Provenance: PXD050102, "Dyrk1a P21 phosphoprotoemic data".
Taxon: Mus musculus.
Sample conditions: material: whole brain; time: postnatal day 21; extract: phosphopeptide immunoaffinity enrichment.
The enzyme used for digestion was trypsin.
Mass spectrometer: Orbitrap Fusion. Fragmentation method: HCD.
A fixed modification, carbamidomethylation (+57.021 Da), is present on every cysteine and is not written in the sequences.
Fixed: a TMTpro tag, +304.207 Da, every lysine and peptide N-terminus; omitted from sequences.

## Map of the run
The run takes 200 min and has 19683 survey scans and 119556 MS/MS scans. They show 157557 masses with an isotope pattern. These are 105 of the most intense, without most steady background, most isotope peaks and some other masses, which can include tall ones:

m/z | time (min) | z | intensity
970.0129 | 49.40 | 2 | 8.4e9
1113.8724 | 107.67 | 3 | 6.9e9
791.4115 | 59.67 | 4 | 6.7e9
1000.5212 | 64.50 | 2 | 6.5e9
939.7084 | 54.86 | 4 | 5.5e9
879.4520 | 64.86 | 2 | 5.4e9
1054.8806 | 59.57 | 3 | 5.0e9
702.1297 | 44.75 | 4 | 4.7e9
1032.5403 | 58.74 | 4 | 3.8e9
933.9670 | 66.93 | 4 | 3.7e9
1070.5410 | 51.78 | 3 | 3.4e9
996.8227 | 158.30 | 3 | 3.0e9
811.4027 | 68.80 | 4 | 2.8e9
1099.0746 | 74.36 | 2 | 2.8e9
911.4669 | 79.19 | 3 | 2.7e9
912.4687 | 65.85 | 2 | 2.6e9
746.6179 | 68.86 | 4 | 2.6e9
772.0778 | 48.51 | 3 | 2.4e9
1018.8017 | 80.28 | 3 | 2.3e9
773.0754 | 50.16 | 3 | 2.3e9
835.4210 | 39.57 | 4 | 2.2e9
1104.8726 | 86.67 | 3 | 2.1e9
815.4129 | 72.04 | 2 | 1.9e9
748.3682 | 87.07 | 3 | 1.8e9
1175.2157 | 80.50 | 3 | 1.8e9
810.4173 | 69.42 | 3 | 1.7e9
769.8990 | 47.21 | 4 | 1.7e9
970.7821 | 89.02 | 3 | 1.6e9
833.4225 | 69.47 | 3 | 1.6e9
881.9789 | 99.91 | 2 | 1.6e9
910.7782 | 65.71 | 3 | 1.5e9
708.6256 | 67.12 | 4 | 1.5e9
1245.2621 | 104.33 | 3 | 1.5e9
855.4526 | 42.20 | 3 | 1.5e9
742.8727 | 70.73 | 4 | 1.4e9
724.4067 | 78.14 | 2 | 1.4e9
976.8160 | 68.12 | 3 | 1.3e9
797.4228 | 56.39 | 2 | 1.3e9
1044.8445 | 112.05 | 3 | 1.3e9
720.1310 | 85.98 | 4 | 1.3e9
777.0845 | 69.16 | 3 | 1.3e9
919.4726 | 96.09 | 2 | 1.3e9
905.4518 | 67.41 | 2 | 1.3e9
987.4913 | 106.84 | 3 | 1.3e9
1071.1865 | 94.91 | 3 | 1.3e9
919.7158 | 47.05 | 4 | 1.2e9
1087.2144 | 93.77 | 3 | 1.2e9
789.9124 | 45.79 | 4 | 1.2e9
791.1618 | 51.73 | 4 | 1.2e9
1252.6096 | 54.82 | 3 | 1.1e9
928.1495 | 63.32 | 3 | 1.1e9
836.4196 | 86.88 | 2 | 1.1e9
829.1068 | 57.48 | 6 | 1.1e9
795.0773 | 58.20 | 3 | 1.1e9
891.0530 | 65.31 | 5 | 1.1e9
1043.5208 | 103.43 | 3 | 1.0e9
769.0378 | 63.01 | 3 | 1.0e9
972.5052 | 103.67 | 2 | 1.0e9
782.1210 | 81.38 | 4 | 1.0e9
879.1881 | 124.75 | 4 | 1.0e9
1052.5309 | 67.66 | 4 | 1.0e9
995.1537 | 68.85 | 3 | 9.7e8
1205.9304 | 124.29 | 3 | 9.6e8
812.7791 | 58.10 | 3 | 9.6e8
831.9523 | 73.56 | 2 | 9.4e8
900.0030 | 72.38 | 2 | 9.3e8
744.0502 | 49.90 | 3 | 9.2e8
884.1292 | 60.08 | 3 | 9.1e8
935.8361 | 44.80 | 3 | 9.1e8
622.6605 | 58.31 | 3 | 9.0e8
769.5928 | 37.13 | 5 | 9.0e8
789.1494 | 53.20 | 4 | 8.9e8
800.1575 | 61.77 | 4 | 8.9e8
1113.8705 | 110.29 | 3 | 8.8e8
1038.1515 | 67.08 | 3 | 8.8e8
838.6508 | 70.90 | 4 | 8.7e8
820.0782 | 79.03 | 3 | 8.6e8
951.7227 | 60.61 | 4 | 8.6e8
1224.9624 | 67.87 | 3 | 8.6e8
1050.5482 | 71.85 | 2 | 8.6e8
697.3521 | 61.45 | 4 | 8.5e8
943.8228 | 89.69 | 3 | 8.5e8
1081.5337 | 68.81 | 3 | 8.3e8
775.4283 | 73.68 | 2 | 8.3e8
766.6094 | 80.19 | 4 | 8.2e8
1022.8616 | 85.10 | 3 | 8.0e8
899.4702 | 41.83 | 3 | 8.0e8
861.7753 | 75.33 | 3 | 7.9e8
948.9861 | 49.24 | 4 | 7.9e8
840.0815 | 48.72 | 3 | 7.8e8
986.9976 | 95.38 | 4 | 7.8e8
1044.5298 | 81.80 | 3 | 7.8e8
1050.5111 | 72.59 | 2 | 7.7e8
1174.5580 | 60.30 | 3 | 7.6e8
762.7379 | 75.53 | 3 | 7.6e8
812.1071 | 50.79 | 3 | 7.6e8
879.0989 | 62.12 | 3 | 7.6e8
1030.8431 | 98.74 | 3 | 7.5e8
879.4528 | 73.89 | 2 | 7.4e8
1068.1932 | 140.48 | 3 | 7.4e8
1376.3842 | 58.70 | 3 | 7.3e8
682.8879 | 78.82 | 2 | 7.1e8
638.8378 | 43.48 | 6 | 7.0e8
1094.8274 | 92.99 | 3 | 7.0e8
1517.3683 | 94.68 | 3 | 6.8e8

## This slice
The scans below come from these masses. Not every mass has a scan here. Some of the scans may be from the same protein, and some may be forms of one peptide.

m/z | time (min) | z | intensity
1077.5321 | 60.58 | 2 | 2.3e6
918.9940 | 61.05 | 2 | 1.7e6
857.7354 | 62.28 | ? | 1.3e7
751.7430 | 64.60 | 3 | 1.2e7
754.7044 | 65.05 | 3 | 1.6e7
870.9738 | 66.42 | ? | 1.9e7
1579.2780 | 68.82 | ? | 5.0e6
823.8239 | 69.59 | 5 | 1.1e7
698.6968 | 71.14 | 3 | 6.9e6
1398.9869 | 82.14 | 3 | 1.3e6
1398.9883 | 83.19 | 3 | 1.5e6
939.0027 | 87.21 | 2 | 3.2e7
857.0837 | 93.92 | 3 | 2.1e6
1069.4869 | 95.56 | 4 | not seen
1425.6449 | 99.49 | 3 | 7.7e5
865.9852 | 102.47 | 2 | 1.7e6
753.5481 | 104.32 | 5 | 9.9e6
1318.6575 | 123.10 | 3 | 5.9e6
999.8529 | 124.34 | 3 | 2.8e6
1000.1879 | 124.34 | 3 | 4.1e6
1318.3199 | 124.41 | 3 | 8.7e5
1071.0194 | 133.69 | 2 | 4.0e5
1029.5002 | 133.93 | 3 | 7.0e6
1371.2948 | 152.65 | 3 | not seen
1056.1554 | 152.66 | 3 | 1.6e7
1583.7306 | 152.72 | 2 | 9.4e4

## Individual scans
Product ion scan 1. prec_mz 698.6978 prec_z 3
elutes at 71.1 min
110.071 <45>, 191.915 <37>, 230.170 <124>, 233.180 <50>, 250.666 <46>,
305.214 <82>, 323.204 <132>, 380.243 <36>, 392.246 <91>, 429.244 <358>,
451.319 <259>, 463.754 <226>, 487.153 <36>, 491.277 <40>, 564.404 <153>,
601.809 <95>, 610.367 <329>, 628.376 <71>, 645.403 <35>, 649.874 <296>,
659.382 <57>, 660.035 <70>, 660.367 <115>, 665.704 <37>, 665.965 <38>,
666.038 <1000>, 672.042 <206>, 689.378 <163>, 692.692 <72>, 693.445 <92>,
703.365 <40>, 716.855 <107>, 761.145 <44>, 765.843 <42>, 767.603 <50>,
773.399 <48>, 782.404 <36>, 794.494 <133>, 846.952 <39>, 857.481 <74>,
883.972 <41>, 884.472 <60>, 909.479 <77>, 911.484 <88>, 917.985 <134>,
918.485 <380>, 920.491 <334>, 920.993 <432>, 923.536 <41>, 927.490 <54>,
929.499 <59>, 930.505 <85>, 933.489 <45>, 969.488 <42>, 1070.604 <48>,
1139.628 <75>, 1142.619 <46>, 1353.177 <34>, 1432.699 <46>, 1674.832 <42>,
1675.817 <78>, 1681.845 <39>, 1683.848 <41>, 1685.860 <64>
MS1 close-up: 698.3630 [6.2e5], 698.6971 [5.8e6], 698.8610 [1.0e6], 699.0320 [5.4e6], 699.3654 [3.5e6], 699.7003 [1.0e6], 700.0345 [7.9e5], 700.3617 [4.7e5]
Possible peptides:
#1 SPRPDS[Phospho]FETEIK: very strong, 99%
Protein: Rab3 GTPase-activating protein non-catalytic subunit (Rab3gap2, Q8BMG7)
Assignments: {"305.21": "tag ion", "323.20": "b3^2", "392.25": "b1", "429.24": "b5^2", "451.32": "y1", "463.75": "b6-H3PO4^2", "564.40": "y2", "601.81": "b8-H3PO4^2", "628.38": "b3-NH3", "645.40": "b3", "666.04": "precursor-H3PO4^3", "692.69": "precursor-H2O^3", "693.45": "y3", "716.86": "b10-H3PO4^2", "765.84": "b10^2", "773.40": "b11-H3PO4^2", "794.49": "y4", "857.48": "b5", "923.54": "y5", "1070.60": "y6", "1139.63": "y7-H3PO4", "1432.70": "b10-H3PO4"}

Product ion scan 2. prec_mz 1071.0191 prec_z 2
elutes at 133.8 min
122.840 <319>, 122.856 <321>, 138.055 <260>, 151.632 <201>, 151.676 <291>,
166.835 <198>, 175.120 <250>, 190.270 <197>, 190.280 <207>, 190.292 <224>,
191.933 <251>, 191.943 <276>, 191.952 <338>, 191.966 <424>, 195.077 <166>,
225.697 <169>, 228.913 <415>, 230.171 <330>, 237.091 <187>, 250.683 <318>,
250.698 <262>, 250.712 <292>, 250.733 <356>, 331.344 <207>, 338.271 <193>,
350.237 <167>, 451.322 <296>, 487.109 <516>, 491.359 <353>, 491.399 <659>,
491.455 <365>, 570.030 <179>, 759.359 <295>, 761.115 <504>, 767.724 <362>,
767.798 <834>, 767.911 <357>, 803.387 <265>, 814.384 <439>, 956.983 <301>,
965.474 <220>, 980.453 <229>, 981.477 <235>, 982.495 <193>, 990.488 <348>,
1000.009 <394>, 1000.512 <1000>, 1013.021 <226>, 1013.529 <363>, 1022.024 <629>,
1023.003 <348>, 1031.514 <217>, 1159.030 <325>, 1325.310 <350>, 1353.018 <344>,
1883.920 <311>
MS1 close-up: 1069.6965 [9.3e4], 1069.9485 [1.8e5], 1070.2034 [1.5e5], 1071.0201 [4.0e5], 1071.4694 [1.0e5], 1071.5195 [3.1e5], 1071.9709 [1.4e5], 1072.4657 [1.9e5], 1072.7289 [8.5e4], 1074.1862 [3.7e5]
Possible peptides: unknown

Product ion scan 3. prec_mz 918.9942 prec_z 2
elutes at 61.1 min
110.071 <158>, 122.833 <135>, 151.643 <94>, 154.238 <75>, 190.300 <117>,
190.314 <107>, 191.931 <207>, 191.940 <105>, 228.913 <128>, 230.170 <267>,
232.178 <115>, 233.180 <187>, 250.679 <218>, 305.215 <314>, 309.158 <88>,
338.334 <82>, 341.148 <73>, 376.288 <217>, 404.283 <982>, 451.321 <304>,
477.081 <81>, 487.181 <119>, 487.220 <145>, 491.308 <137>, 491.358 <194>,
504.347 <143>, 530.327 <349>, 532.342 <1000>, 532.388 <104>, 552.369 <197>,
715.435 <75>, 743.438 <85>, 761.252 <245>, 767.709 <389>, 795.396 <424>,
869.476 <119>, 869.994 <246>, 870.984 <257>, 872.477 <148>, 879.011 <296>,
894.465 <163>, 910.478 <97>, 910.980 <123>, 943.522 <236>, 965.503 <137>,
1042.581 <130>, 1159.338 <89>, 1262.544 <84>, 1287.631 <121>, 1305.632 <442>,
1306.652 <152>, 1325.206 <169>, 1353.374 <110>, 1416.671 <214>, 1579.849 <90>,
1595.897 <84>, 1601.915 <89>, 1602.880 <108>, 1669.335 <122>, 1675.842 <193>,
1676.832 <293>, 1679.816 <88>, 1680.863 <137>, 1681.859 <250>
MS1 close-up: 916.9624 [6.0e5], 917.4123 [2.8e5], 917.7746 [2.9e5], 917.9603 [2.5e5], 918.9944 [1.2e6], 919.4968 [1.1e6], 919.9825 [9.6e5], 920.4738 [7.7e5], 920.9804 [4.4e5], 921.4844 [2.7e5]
Possible peptides:
#1 VQPNEAVY[Phospho]TK: very strong, 99%
Protein: Glucose-6-phosphate 1-dehydrogenase X (G6pdx, Q00612)
Assignments: {"305.22": "tag ion", "341.15": "PNE internal", "376.29": "a1", "404.28": "b1", "451.32": "y1", "504.35": "a2", "532.34": "b2", "552.37": "y2", "743.44": "b4", "795.40": "y3", "869.99": "precursor-H3PO4^2", "872.48": "b5", "894.47": "y4", "910.48": "precursor-NH3^2", "910.98": "precursor-NH3^2 13C", "943.52": "b6", "965.50": "y5", "1042.58": "b7", "1287.63": "y8-H2O", "1305.63": "y8", "1416.67": "y9-NH3"}

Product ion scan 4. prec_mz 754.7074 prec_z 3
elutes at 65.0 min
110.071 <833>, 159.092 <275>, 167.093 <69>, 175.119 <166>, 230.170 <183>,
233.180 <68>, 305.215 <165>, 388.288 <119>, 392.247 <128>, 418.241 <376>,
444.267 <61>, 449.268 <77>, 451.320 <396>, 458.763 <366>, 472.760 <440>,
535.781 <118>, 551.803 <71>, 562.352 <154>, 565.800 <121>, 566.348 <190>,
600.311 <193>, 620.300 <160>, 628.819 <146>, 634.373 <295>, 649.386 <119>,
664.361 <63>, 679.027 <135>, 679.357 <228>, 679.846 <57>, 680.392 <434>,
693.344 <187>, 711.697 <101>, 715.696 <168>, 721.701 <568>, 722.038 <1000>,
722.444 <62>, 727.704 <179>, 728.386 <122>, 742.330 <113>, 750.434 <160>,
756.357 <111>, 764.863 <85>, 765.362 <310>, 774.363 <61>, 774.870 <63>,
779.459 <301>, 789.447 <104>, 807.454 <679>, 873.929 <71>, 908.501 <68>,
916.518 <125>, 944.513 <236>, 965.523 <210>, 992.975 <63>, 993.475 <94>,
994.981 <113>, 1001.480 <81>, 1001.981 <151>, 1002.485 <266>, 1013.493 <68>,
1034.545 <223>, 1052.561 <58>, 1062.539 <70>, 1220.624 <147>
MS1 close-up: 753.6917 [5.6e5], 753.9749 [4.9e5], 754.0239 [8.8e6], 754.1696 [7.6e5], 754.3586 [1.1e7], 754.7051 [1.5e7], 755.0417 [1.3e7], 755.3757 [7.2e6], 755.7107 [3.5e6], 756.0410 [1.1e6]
Possible peptides:
#1 SGLSTGHWS[Phospho]GEVNDK: very strong, 99%
Protein: Alpha-(1,6)-fucosyltransferase (Fut8, Q9WTS2)
Assignments: {"110.07": "immonium H", "159.09": "immonium W", "305.22": "tag ion", "392.25": "b1", "449.27": "b2", "451.32": "y1", "472.76": "b7^2", "562.35": "b3", "565.80": "b8^2", "566.35": "y2", "600.31": "b9-H3PO4^2", "628.82": "b10-H3PO4^2", "649.39": "b4", "680.39": "y3", "693.34": "b11-H3PO4^2", "742.33": "b11^2", "750.43": "b5", "779.46": "y4", "789.45": "b6-H2O", "807.45": "b6", "908.50": "y5", "916.52": "a7", "944.51": "b7", "965.52": "y6", "1034.55": "y7-H3PO4", "1220.62": "y8-H3PO4"}

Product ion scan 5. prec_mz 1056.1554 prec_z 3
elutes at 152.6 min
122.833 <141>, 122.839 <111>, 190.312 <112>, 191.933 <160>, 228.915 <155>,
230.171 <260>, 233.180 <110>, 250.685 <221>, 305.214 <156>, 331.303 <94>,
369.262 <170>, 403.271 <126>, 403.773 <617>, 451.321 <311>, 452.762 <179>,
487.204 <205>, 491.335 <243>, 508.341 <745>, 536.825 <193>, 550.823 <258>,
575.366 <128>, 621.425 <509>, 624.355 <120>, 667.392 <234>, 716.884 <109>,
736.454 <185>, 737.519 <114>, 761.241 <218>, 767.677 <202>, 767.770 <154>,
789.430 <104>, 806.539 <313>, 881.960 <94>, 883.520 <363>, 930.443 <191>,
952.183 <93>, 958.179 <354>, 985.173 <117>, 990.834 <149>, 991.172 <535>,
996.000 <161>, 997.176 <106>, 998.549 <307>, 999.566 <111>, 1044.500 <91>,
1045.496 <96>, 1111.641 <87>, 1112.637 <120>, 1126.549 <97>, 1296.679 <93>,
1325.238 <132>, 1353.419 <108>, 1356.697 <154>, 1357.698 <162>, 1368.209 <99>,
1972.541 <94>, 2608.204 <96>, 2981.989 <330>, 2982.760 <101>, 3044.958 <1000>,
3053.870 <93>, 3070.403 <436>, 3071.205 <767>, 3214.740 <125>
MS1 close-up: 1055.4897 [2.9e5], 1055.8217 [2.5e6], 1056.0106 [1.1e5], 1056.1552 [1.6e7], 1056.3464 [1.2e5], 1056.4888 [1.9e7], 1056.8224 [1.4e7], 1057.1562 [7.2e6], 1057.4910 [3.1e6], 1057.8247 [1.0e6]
Possible peptides:
#1 KS[Phospho]PVFS[Phospho]DEDS[Phospho]DLDFDIGK: very strong, 99%
Protein: U3 small nucleolar ribonucleoprotein protein MPP10 (Mphosph10, Q810V0)
Assignments: {"305.21": "tag ion", "369.26": "b1^2", "403.77": "b2-H3PO4^2", "451.32": "y1", "452.76": "b2^2", "508.34": "y2", "550.82": "b4^2", "575.37": "b5-H3PO4^2", "621.43": "y3", "624.36": "b5^2", "736.45": "y4", "737.52": "b1", "806.54": "b2-H3PO4", "883.52": "y5", "998.55": "y6", "1111.64": "y7", "1112.64": "y7 13C"}

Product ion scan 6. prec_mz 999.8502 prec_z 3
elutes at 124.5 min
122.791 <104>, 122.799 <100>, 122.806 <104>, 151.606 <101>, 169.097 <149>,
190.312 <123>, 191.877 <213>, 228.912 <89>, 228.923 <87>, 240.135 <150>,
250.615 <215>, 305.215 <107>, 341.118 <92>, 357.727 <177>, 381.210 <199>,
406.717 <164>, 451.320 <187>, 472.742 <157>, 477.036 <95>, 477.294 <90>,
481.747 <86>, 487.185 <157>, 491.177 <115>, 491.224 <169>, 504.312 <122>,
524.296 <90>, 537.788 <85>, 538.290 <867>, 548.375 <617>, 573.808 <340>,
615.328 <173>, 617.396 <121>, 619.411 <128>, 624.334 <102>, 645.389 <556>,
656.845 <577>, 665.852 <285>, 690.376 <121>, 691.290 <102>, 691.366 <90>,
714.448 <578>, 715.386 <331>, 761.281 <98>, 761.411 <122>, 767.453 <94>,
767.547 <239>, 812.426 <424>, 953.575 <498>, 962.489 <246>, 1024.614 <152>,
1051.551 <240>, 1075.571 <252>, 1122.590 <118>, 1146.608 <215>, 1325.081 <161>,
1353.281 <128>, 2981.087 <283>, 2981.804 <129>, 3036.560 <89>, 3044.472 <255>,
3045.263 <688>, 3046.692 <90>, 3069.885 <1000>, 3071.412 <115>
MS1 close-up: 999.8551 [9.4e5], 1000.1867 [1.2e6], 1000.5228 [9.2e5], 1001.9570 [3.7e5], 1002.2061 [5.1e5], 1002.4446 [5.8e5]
Possible peptides:
#1 AQGEASNLATTVAEEVAPAAPS[Phospho]PK: very strong, 99%
Protein: Armadillo repeat-containing X-linked protein 2 (Armcx2, Q6A058)
Assignments: {"240.14": "APA internal", "305.22": "tag ion", "357.73": "y4-H3PO4^2", "406.72": "y4^2", "451.32": "y1", "477.29": "y7-H3PO4^2", "504.31": "b2", "548.38": "y2", "617.40": "y3-H3PO4", "690.38": "b4", "714.45": "y4-H3PO4", "761.41": "b5", "812.43": "y4", "953.58": "y7-H3PO4", "962.49": "b7", "1024.61": "y8-H3PO4", "1051.55": "y7", "1075.57": "b8", "1122.59": "y8", "1146.61": "b9"}

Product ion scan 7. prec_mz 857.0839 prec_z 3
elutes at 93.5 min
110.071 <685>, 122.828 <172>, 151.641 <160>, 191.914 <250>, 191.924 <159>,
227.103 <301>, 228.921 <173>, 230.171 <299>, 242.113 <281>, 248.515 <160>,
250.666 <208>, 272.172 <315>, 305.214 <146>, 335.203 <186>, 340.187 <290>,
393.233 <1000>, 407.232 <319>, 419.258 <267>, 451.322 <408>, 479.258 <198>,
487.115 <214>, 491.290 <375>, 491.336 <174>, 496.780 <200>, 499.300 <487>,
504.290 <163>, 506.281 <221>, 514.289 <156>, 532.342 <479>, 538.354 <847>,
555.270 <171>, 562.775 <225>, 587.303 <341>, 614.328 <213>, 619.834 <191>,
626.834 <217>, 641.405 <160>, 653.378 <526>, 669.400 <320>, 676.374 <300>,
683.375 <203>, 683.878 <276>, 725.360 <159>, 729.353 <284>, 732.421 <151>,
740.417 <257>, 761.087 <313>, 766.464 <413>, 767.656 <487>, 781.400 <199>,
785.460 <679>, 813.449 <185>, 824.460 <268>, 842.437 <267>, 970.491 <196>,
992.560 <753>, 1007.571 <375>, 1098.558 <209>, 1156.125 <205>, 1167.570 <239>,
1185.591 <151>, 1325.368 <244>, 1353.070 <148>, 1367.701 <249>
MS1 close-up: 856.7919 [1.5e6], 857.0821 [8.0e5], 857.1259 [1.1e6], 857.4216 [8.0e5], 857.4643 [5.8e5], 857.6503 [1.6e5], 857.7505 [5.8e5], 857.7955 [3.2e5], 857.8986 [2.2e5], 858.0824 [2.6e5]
Possible peptides: not identified

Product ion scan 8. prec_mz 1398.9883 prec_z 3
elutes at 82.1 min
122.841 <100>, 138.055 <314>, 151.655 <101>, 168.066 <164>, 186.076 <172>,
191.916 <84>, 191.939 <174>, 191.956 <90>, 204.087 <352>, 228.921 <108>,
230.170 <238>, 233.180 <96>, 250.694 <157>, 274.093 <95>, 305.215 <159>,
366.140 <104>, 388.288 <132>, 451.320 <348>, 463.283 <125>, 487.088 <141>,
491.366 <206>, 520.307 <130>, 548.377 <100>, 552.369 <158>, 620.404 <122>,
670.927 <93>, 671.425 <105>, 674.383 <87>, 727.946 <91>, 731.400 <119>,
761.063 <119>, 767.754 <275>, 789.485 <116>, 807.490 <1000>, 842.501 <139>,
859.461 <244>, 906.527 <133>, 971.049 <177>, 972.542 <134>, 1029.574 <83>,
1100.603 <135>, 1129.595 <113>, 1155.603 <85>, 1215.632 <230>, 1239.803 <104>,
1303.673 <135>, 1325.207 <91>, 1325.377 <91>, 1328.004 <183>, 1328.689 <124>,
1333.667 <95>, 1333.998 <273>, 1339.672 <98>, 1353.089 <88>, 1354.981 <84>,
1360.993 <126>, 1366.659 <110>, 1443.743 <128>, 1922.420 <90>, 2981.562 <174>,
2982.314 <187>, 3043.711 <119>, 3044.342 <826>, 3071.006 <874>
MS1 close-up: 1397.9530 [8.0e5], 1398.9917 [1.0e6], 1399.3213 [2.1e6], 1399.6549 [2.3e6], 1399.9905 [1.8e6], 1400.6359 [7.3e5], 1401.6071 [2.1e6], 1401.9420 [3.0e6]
Possible peptides:
#1 GTGPGGQLQDLDCS[Phospho]S[Phospho]SDDEGATQNTKPSATK: moderate, 80%
#2 GTGPGGQLQDLDCSS[Phospho]S[Phospho]DDEGATQNTKPSATK: very weak, 10%
#3 GTGPGGQLQDLDCS[Phospho]SS[Phospho]DDEGATQNTKPSATK: very weak, 10%
These differ only in where the modification sits.
Protein: Signal recognition particle receptor subunit alpha (Srpra, Q9DBG7)
Assignments for the leading candidate: {"305.22": "tag ion", "451.32": "y1", "463.28": "b2", "520.31": "b3", "552.37": "y2", "620.40": "y6^2", "670.93": "y7^2", "671.43": "y7^2 13C", "674.38": "b5", "727.95": "y8^2", "731.40": "b6", "789.49": "y5-H2O", "807.49": "y5", "842.50": "y10^2", "859.46": "b7", "906.53": "y12^2", "971.05": "y13^2", "972.54": "b8", "1100.60": "b9", "1129.60": "y16^2", "1215.63": "b10", "1239.80": "y6", "1443.74": "b12"}

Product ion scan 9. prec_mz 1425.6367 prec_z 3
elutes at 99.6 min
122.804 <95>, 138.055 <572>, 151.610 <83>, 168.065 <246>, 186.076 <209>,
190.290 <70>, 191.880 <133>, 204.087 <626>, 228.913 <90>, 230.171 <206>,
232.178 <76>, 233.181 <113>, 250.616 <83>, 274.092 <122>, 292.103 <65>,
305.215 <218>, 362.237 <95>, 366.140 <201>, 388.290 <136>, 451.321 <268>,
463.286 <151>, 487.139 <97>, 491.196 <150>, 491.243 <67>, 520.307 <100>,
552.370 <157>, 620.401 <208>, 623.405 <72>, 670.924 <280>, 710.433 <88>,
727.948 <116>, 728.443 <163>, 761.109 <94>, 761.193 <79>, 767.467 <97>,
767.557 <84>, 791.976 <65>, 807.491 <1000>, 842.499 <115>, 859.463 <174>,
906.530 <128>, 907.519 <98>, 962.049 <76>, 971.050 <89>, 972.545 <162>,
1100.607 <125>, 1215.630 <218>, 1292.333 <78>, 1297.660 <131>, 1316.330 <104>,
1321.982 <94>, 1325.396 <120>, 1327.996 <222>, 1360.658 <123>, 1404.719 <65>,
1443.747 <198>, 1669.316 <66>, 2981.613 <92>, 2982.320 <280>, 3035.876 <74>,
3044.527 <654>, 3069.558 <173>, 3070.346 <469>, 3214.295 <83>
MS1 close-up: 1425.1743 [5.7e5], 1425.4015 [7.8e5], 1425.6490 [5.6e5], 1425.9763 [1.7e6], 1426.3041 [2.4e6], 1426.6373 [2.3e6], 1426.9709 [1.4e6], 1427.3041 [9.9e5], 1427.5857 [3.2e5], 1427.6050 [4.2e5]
Possible peptides:
#1 GTGPGGQLQDLDCS[Phospho]S[Phospho]S[Phospho]DDEGATQNTKPSATK: strong, 90%
Protein: Signal recognition particle receptor subunit alpha (Srpra, Q9DBG7)
Assignments: {"305.22": "tag ion", "362.24": "b1", "451.32": "y1", "463.29": "b2", "520.31": "b3", "552.37": "y2", "620.40": "y6^2", "623.41": "y3", "670.92": "y7^2", "710.43": "y4", "727.95": "y8^2", "791.98": "y9^2", "807.49": "y5", "842.50": "y10^2", "859.46": "b7", "906.53": "y12^2", "962.05": "y13-H2O^2", "971.05": "y13^2", "972.55": "b8", "1100.61": "b9", "1215.63": "b10", "1443.75": "b12"}

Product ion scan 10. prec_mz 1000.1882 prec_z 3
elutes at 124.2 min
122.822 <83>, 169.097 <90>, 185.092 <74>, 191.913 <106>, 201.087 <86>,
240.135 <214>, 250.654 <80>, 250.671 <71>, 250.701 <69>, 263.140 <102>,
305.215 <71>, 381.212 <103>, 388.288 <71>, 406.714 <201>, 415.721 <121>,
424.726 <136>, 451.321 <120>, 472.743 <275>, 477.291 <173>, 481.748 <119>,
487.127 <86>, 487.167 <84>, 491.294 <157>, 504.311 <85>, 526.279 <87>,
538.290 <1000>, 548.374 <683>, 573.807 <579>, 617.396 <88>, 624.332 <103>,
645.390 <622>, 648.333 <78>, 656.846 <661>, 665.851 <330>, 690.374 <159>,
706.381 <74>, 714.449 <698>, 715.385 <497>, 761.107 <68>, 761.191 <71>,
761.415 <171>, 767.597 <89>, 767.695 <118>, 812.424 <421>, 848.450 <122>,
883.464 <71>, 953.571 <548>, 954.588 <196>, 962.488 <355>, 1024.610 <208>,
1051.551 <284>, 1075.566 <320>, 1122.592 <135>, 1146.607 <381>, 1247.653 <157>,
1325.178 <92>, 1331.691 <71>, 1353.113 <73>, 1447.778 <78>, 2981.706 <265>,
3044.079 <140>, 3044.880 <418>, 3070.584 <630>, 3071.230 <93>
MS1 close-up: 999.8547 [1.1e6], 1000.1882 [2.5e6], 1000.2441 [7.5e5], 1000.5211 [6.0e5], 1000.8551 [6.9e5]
Possible peptides:
#1 AQGEASNLATTVAEEVAPAAPS[Phospho]PK with an M+1 precursor: very strong, 99%
Protein: Armadillo repeat-containing X-linked protein 2 (Armcx2, Q6A058)
Assignments: {"169.10": "AP internal", "201.09": "EA internal", "240.14": "APA internal", "305.22": "tag ion", "406.71": "y4^2", "451.32": "y1", "477.29": "y7-H3PO4^2", "504.31": "b2", "526.28": "y7^2", "548.37": "y2", "617.40": "y3-H3PO4", "690.37": "b4", "714.45": "y4-H3PO4", "761.42": "b5", "812.42": "y4", "848.45": "b6", "883.46": "y5", "953.57": "y7-H3PO4", "962.49": "b7", "1024.61": "y8-H3PO4", "1051.55": "y7", "1075.57": "b8", "1122.59": "y8", "1146.61": "b9", "1247.65": "b10", "1331.69": "b11-NH3", "1447.78": "b12"}

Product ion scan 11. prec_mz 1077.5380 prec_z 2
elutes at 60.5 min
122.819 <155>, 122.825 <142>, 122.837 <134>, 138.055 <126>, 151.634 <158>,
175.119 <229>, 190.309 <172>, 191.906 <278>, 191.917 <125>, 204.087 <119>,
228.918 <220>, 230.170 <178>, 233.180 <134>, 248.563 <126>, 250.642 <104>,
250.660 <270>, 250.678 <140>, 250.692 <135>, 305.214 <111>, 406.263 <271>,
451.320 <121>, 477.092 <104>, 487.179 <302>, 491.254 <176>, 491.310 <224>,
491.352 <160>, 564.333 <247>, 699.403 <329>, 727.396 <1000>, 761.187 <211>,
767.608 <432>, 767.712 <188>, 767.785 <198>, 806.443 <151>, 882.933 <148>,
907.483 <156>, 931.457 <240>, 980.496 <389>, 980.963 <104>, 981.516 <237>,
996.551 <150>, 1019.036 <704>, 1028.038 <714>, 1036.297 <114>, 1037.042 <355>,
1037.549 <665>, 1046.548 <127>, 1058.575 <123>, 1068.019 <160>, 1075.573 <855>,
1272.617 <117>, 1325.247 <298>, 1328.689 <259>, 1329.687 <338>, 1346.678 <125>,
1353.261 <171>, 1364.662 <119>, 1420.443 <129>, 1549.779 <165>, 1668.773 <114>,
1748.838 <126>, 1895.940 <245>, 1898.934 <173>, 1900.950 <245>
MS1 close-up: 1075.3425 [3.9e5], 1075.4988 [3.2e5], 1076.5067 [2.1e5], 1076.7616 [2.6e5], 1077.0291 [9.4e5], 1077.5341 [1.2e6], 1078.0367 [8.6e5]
Possible peptides:
#1 TTGYPSS[Phospho]PATTTSGTALR with an M+1 precursor: moderate, 75%
#2 TTGYPS[Phospho]SPATTTSGTALR with an M+1 precursor: very weak, 10%
These differ only in where the modification sits.
Protein: Chromodomain-helicase-DNA-binding protein 8 (Chd8, Q09XV5)
Assignments for the leading candidate: {"175.12": "y1", "305.21": "tag ion", "406.26": "b1", "564.33": "b3", "699.40": "a4", "727.40": "b4", "806.44": "y8", "907.48": "y9", "980.50": "b7-H3PO4", "1028.04": "precursor-H3PO4^2", "1068.02": "precursor-H2O^2", "1075.57": "y11", "1328.69": "y14-H3PO4", "1329.69": "y14-H3PO4 13C"}

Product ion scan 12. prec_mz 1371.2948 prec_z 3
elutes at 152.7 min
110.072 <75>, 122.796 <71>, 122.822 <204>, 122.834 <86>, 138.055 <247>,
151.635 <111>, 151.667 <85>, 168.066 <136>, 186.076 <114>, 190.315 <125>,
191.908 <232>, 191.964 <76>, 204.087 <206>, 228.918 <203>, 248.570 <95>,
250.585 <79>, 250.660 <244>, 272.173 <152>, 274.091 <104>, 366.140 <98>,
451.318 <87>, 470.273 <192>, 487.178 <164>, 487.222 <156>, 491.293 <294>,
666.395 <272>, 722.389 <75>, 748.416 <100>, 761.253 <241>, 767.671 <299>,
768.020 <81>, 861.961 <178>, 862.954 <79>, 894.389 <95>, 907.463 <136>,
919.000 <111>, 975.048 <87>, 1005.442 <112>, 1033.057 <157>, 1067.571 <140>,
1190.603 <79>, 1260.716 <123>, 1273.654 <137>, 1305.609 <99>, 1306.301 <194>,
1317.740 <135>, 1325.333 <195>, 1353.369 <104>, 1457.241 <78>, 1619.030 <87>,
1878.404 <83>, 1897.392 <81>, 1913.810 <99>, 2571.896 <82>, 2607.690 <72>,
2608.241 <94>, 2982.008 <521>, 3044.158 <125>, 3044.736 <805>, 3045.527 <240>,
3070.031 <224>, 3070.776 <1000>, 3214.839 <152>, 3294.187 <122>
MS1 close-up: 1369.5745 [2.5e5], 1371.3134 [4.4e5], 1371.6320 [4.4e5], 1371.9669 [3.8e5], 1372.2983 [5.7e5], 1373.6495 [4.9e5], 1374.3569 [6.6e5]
Possible peptides:
#1 SQEVTAGGILGPGNHLLDS[Phospho]PSLT[Phospho]PGEDGDS[Phospho]PVPTPR: weak, 45%
#2 SQEVTAGGILGPGNHLLDS[Phospho]PS[Phospho]LTPGEDGDS[Phospho]PVPTPR: very weak, 25%
#3 SQEVTAGGILGPGNHLLDSPS[Phospho]LT[Phospho]PGEDGDS[Phospho]PVPTPR: very weak, 15%
These differ only in where the modification sits.
Protein: Chromodomain-helicase-DNA-binding protein 8 (Chd8, Q09XV5)
Assignments for the leading candidate: {"110.07": "immonium H", "272.17": "y2", "470.27": "y4", "666.40": "y6", "748.42": "b4", "861.96": "b15^2", "907.46": "y9-H3PO4", "975.05": "b17^2", "1005.44": "y9", "1260.72": "b10", "1305.61": "y13-H3PO4", "1317.74": "b11"}

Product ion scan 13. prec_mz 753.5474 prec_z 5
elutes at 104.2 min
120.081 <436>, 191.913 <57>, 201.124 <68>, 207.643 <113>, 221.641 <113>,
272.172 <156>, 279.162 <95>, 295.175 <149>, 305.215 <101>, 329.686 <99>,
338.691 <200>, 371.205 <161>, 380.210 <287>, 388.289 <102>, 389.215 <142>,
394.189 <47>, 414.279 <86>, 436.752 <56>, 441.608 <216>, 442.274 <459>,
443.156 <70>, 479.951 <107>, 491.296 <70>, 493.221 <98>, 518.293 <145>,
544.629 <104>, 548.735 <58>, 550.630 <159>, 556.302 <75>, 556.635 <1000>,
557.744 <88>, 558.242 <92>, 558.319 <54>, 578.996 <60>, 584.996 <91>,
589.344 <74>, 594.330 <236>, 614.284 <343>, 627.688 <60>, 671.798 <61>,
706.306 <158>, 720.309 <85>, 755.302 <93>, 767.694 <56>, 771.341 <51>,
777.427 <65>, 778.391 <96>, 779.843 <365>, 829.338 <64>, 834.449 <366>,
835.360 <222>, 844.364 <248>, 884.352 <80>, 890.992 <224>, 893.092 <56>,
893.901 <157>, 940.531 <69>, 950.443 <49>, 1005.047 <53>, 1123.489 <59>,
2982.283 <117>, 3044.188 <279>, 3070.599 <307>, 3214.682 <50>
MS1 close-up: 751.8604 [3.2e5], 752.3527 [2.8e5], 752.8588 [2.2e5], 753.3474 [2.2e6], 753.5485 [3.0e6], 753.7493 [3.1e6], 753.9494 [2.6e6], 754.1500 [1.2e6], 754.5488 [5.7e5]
Possible peptides:
#1 HFSTLKDDDLVEFS[Phospho]DLES[Phospho]EDDERPR with an M+1 precursor: very strong, 99%
Protein: Chromodomain-helicase-DNA-binding protein 8 (Chd8, Q09XV5)
Assignments: {"120.08": "immonium F", "221.64": "b1^2", "272.17": "y2", "279.16": "y4^2", "295.18": "b2^2", "305.22": "tag ion", "329.69": "b3-H2O^2", "338.69": "b3^2", "380.21": "b4-H2O^2", "389.22": "b4^2", "394.19": "y6^2", "414.28": "a1", "436.75": "b5-H2O^2", "441.61": "b6^3", "442.27": "b1", "479.95": "b7^3", "493.22": "y8-H3PO4^2", "518.29": "b8^3", "556.64": "b9^3", "557.74": "y9-H3PO4^2", "558.24": "y9-H3PO4^2 13C", "589.34": "b2", "594.33": "b10^3", "614.28": "y10-H3PO4^2", "671.80": "y11-H3PO4^2", "755.30": "y12-H3PO4^2", "777.43": "b4", "778.39": "KDDD internal", "834.45": "b9^2", "890.99": "b10^2", "940.53": "b11^2", "1005.05": "b12^2"}

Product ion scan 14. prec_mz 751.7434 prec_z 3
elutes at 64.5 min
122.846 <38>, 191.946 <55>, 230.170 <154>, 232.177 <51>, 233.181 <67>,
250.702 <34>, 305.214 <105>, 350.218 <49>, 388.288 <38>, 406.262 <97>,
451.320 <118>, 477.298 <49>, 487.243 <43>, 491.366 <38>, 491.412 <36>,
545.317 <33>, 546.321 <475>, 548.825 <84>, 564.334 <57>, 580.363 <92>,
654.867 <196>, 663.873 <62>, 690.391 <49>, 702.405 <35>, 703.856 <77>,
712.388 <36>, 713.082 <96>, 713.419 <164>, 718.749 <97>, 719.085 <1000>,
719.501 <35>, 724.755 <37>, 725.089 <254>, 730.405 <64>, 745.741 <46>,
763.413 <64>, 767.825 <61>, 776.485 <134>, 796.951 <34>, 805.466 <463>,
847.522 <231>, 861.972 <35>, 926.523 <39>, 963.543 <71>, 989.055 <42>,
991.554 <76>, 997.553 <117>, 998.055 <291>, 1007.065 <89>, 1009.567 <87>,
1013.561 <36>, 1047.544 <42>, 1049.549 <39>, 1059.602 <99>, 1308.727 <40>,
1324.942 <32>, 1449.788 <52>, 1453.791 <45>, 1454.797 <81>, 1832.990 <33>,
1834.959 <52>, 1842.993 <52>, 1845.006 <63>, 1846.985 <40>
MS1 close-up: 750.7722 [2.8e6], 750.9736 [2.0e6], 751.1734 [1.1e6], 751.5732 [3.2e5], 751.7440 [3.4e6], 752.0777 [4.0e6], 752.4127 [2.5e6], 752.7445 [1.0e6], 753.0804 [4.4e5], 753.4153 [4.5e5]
Possible peptides:
#1 TAS[Phospho]PSPLRPDAPVEK: moderate, 80%
#2 TASPS[Phospho]PLRPDAPVEK: very weak, 20%
These differ only in where the modification sits.
Protein: Chromodomain-helicase-DNA-binding protein 8 (Chd8, Q09XV5)
Assignments for the leading candidate: {"305.21": "tag ion", "406.26": "b1", "451.32": "y1", "477.30": "b2", "546.32": "b3-H3PO4", "548.83": "b8-H3PO4^2", "580.36": "y2", "654.87": "b10-H3PO4^2", "690.39": "b11-H3PO4^2", "703.86": "b10^2", "713.42": "y10^2", "719.09": "precursor-H3PO4^3", "730.41": "b5-H3PO4", "745.74": "precursor-H2O^3", "776.49": "y4", "796.95": "y12-NH3^2", "805.47": "y12^2", "847.52": "y5", "1059.60": "y7", "1308.73": "b10-H3PO4"}

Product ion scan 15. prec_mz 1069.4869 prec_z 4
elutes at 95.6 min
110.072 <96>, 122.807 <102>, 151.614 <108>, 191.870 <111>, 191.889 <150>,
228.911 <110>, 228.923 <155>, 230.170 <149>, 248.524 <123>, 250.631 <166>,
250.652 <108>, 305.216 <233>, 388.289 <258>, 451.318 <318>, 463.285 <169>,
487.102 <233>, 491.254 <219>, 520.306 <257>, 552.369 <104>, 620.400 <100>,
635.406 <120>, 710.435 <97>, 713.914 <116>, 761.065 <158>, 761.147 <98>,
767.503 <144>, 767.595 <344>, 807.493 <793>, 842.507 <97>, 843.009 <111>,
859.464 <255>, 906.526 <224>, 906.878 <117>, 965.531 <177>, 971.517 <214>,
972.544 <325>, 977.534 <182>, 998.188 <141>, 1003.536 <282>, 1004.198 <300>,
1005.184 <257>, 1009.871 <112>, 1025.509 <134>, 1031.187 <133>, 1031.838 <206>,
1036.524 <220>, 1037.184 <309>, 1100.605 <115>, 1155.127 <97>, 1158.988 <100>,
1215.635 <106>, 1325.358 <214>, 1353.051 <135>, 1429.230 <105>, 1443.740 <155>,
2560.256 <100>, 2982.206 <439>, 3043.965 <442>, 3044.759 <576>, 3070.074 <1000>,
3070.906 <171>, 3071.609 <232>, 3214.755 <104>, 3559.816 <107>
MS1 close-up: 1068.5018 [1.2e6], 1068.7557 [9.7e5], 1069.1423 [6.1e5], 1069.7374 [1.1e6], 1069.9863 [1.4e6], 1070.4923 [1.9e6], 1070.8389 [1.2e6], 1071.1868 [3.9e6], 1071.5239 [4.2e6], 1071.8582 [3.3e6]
The same neutral mass as scan 9, in a different charge state, but 4 min earlier. Shared peaks include scan 9's b12, y1, y2, y4, y5, y6^2, y10^2 and y12^2.
Possible peptides:
#1 GTGPGGQLQDLDCS[Phospho]S[Phospho]S[Phospho]DDEGATQNTKPSATK: moderate, 80%
Protein: Signal recognition particle receptor subunit alpha (Srpra, Q9DBG7), if the peptide is right
Assignments: {"305.22": "tag ion", "451.32": "y1", "463.29": "b2", "520.31": "b3", "552.37": "y2", "620.40": "y6^2", "710.44": "y4", "807.49": "y5", "842.51": "y10^2", "843.01": "y10^2 13C", "859.46": "b7", "906.53": "y12^2", "972.54": "b8", "1100.61": "b9", "1215.64": "b10", "1443.74": "b12"}

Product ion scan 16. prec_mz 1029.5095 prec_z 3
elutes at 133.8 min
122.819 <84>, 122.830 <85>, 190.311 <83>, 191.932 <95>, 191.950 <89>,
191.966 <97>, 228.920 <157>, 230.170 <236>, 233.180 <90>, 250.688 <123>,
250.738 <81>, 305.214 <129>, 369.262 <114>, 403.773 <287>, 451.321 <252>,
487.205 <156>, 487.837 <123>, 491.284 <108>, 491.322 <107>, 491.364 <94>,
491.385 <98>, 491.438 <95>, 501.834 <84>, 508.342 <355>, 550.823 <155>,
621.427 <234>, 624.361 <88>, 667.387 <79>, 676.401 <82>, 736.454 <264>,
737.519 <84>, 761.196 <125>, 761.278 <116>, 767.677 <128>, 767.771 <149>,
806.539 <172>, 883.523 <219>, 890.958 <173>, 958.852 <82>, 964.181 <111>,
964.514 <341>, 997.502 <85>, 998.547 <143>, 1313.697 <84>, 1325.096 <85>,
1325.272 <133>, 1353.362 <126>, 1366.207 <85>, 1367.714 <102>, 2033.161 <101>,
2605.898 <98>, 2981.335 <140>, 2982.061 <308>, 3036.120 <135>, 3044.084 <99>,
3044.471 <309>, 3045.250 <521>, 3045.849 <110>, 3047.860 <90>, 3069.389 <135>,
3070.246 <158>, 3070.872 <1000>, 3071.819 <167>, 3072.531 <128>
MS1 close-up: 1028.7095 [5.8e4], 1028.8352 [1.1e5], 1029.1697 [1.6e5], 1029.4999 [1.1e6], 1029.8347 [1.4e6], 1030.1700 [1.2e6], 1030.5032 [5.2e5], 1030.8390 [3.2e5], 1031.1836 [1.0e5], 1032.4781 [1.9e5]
Possible peptides:
#1 KS[Phospho]PVFSDEDS[Phospho]DLDFDIGK: weak, 50%
#2 KS[Phospho]PVFS[Phospho]DEDSDLDFDIGK: weak, 40%
These differ only in where the modification sits.
Protein: U3 small nucleolar ribonucleoprotein protein MPP10 (Mphosph10, Q810V0)
Assignments for the leading candidate: {"305.21": "tag ion", "369.26": "b1^2", "403.77": "b2-H3PO4^2", "451.32": "y1", "501.83": "b4-H3PO4^2", "508.34": "y2", "550.82": "b4^2", "621.43": "y3", "624.36": "b5^2", "676.40": "b7-H3PO4^2", "736.45": "y4", "737.52": "b1", "806.54": "b2-H3PO4", "883.52": "y5", "998.55": "y6"}

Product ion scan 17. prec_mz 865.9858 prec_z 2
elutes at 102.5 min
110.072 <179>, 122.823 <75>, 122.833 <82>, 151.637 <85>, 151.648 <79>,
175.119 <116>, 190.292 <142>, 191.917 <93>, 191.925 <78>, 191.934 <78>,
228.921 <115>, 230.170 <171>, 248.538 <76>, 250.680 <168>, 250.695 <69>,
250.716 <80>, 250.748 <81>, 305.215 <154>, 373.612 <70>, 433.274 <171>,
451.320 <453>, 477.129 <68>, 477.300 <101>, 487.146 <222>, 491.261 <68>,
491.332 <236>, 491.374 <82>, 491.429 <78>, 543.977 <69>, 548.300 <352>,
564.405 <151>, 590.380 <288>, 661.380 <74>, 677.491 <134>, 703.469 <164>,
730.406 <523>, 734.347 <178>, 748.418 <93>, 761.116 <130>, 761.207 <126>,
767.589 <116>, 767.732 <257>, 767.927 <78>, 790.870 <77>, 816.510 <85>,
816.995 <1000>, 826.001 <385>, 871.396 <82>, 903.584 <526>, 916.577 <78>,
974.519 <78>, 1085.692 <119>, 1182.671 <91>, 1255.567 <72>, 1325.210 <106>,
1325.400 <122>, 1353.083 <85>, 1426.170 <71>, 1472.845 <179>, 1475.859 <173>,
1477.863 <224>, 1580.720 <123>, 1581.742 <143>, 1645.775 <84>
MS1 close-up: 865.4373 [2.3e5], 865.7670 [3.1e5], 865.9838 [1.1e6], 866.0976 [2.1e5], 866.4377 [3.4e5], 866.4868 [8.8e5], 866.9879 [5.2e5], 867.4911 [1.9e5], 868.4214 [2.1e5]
Possible peptides:
#1 QDLS[Phospho]PELLK: strong, 95%
Protein: Rab3 GTPase-activating protein non-catalytic subunit (Rab3gap2, Q8BMG7)
Assignments: {"305.22": "tag ion", "433.27": "b1", "451.32": "y1", "548.30": "b2", "564.41": "y2", "661.38": "b3", "677.49": "y3", "730.41": "b4-H3PO4", "817.00": "precursor-H3PO4^2", "903.58": "y5", "1085.69": "y7-H3PO4", "1182.67": "b8-H3PO4"}

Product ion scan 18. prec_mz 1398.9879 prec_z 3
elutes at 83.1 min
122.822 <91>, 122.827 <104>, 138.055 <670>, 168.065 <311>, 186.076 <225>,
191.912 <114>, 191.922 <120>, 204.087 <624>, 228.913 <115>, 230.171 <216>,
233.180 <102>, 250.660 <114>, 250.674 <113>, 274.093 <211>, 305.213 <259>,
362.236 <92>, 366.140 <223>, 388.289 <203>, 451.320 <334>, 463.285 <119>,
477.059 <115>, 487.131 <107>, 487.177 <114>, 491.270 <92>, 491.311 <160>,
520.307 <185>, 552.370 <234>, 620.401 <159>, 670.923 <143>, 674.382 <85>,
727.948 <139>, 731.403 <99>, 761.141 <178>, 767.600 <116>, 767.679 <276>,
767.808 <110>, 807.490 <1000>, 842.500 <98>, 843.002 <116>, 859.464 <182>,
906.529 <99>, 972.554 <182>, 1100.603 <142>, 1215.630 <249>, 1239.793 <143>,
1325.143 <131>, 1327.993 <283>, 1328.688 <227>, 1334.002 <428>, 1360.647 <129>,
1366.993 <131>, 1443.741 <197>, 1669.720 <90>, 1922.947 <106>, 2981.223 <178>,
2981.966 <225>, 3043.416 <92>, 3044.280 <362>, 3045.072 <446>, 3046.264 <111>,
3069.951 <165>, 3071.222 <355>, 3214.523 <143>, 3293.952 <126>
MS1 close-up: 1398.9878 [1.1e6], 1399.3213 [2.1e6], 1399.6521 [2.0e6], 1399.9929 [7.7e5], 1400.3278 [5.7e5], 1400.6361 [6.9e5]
Possible peptides:
#1 GTGPGGQLQDLDCS[Phospho]S[Phospho]SDDEGATQNTKPSATK: very weak, 30%
#2 GTGPGGQLQDLDCSS[Phospho]S[Phospho]DDEGATQNTKPSATK: very weak, 30%
#3 GTGPGGQLQDLDCS[Phospho]SS[Phospho]DDEGATQNTKPSATK: very weak, 30%
These differ only in where the modification sits.
Protein: Signal recognition particle receptor subunit alpha (Srpra, Q9DBG7)
Assignments for the leading candidate: {"305.21": "tag ion", "362.24": "b1", "451.32": "y1", "463.29": "b2", "520.31": "b3", "552.37": "y2", "620.40": "y6^2", "670.92": "y7^2", "674.38": "b5", "727.95": "y8^2", "731.40": "b6", "807.49": "y5", "842.50": "y10^2", "843.00": "y10^2 13C", "859.46": "b7", "906.53": "y12^2", "972.55": "b8", "1100.60": "b9", "1215.63": "b10", "1239.79": "y6", "1443.74": "b12"}

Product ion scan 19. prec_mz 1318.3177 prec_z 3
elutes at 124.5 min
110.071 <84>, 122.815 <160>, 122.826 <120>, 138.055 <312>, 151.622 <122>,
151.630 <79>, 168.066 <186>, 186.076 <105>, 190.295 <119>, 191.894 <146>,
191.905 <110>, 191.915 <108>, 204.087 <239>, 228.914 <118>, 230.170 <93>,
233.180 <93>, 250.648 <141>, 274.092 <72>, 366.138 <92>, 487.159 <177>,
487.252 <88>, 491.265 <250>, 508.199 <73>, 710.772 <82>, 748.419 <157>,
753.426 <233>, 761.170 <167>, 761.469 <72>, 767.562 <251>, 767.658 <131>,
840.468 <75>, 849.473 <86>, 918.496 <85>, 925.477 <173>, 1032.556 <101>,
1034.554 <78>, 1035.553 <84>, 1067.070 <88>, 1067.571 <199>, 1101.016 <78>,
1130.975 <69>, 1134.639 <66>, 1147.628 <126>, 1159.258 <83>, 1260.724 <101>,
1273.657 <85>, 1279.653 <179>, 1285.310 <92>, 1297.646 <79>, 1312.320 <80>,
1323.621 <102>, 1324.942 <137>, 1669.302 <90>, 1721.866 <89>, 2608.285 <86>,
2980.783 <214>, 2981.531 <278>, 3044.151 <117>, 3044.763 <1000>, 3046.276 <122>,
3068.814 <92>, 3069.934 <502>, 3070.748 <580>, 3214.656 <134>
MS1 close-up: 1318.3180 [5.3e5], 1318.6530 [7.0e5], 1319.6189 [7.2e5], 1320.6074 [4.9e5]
Possible peptides:
#1 SQEVTAGGILGPGNHLLDS[Phospho]PSLTPGEDGDSPVPTPR with an M+1 precursor: strong, 85%
Protein: Chromodomain-helicase-DNA-binding protein 8 (Chd8, Q09XV5)
Assignments: {"110.07": "immonium H", "748.42": "b4", "753.43": "y7", "849.47": "b5", "918.50": "b16^2", "925.48": "y9", "1032.56": "b18^2", "1034.55": "b8", "1035.55": "b8 13C", "1067.07": "b19-H3PO4^2", "1067.57": "b19-H3PO4^2 13C", "1147.63": "b9", "1260.72": "b10", "1285.31": "precursor-H3PO4^3", "1297.65": "y26-H3PO4^2", "1312.32": "precursor-NH3^3", "1323.62": "y13", "1721.87": "y17"}

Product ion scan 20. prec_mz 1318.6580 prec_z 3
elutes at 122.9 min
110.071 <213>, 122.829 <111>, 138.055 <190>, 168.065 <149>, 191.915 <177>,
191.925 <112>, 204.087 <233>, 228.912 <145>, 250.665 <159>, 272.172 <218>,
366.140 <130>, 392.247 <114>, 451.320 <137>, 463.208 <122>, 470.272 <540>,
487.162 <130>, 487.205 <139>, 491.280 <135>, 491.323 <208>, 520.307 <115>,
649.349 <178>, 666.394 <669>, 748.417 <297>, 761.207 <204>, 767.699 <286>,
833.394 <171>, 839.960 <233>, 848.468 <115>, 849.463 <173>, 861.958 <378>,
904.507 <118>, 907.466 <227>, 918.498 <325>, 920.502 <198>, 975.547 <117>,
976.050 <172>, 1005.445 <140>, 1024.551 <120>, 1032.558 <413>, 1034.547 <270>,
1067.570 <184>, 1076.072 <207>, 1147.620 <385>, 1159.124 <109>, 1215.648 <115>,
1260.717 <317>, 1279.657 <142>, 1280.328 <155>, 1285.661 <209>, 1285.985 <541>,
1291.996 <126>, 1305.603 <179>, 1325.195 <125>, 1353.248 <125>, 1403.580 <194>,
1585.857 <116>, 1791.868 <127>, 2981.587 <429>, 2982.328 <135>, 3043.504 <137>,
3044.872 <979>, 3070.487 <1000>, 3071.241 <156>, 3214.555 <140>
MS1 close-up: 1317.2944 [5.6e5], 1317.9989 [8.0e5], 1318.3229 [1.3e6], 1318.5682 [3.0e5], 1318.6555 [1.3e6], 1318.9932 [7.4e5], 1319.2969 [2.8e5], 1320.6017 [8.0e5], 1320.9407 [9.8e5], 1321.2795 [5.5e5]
Possible peptides:
#1 SQEVTAGGILGPGNHLLDSPSLTPGEDGDS[Phospho]PVPTPR with an M+2 precursor: very strong, 99%
Protein: Chromodomain-helicase-DNA-binding protein 8 (Chd8, Q09XV5)
Assignments: {"110.07": "immonium H", "272.17": "y2", "392.25": "b1", "470.27": "y4", "520.31": "b2", "649.35": "b3", "666.39": "y6", "748.42": "b4", "833.39": "y7", "849.46": "b5", "861.96": "b15^2", "907.47": "y9-H3PO4", "918.50": "b16^2", "920.50": "b6", "1005.45": "y9", "1032.56": "b18^2", "1034.55": "b8", "1067.57": "b19-NH3^2", "1076.07": "b19^2", "1147.62": "b9", "1215.65": "b22-H2O^2", "1260.72": "b10", "1305.60": "y13-H3PO4", "1403.58": "y13", "1585.86": "b14"}

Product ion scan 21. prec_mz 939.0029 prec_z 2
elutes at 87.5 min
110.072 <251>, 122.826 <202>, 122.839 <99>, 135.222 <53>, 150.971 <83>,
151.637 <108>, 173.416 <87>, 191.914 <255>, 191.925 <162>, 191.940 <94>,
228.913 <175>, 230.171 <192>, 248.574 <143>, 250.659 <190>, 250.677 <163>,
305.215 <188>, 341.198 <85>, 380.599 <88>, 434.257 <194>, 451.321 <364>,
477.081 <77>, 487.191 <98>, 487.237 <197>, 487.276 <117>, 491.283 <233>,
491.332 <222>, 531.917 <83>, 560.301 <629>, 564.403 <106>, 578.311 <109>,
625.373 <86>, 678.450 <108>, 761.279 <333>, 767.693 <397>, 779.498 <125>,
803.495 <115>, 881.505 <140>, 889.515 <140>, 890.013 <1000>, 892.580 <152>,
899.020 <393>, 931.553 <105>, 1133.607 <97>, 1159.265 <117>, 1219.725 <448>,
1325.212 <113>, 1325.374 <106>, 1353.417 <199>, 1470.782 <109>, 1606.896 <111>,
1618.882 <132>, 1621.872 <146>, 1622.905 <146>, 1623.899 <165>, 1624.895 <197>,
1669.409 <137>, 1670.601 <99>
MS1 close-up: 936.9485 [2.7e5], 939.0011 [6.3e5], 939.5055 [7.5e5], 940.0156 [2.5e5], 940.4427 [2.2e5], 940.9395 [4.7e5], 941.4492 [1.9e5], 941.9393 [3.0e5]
Possible peptides:
#1 EGS[Phospho]PETLTNLK: strong, 95%
Protein: Very-long-chain (3R)-3-hydroxyacyl-CoA dehydratase 3 (Hacd3, Q8K2C9)
Assignments: {"305.22": "tag ion", "434.26": "b1", "451.32": "y1", "491.28": "b2", "560.30": "b3-H3PO4", "564.40": "y2", "678.45": "y3", "779.50": "y4", "890.01": "precursor-H3PO4^2", "892.58": "y5", "1219.73": "y8"}

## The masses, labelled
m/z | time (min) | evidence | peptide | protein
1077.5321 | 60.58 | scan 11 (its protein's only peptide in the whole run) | TTGYPSS[Phospho]PATTTSGTALR with an M+1 precursor (site uncertain) | Chd8 (rests on one peptide)
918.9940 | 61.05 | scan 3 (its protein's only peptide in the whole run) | VQPNEAVY[Phospho]TK | G6pdx (rests on one peptide)
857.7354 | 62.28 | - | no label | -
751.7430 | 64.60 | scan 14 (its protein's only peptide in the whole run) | TAS[Phospho]PSPLRPDAPVEK (site uncertain) | Chd8 (rests on one peptide)
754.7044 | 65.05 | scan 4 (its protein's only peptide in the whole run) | SGLSTGHWS[Phospho]GEVNDK | Fut8 (rests on one peptide)
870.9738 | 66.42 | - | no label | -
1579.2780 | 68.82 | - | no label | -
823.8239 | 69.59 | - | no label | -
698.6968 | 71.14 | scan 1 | SPRPDS[Phospho]FETEIK | Rab3gap2
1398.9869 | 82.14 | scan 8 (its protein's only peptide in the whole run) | GTGPGGQLQDLDCS[Phospho]S[Phospho]SDDEGATQNTKPSATK (site uncertain) | Srpra (rests on one peptide)
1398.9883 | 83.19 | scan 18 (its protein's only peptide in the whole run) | GTGPGGQLQDLDCS[Phospho]S[Phospho]SDDEGATQNTKPSATK (site uncertain) | Srpra (rests on one peptide)
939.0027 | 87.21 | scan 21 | EGS[Phospho]PETLTNLK | Hacd3
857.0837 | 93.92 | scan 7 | no label | -
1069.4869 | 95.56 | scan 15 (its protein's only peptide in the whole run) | GTGPGGQLQDLDCS[Phospho]S[Phospho]S[Phospho]DDEGATQNTKPSATK (uncertain) | Srpra, if the peptide is right (rests on one peptide)
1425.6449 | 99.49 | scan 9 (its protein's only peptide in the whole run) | GTGPGGQLQDLDCS[Phospho]S[Phospho]S[Phospho]DDEGATQNTKPSATK | Srpra (rests on one peptide)
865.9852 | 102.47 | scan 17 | QDLS[Phospho]PELLK | Rab3gap2
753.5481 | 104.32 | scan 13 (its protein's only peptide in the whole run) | HFSTLKDDDLVEFS[Phospho]DLES[Phospho]EDDERPR with an M+1 precursor | Chd8 (rests on one peptide)
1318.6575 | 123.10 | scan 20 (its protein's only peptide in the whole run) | SQEVTAGGILGPGNHLLDSPSLTPGEDGDS[Phospho]PVPTPR with an M+2 precursor | Chd8 (rests on one peptide)
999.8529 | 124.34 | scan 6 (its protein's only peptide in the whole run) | AQGEASNLATTVAEEVAPAAPS[Phospho]PK | Armcx2 (rests on one peptide)
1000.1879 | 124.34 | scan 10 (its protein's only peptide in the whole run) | AQGEASNLATTVAEEVAPAAPS[Phospho]PK with an M+1 precursor | Armcx2 (rests on one peptide)
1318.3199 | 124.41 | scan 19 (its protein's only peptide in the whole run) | SQEVTAGGILGPGNHLLDS[Phospho]PSLTPGEDGDSPVPTPR with an M+1 precursor | Chd8 (rests on one peptide)
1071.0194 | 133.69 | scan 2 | no label | -
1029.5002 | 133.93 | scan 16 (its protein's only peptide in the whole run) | KS[Phospho]PVFSDEDS[Phospho]DLDFDIGK (site uncertain) | Mphosph10 (rests on one peptide)
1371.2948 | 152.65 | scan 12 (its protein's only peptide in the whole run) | SQEVTAGGILGPGNHLLDS[Phospho]PSLT[Phospho]PGEDGDS[Phospho]PVPTPR (site uncertain) | Chd8 (rests on one peptide)
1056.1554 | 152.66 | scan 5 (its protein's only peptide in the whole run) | KS[Phospho]PVFS[Phospho]DEDS[Phospho]DLDFDIGK | Mphosph10 (rests on one peptide)
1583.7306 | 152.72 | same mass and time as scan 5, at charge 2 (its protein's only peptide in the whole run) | KS[Phospho]PVFS[Phospho]DEDS[Phospho]DLDFDIGK | Mphosph10 (rests on one peptide)

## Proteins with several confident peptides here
- Scans 1 and 17: 2 peptides of Rab3 GTPase-activating protein non-catalytic subunit (Rab3gap2, Q8BMG7). These scans cover residues 566-577 and 947-955 of its 1366 residues.
- Scans 11, 12, 13, 14, 19 and 20: 4 peptides of Chromodomain-helicase-DNA-binding protein 8 (Chd8, Q09XV5). These scans cover residues 1409-1433, 1995-2009, 2184-2219 and 2514-2531 of its 2582 residues.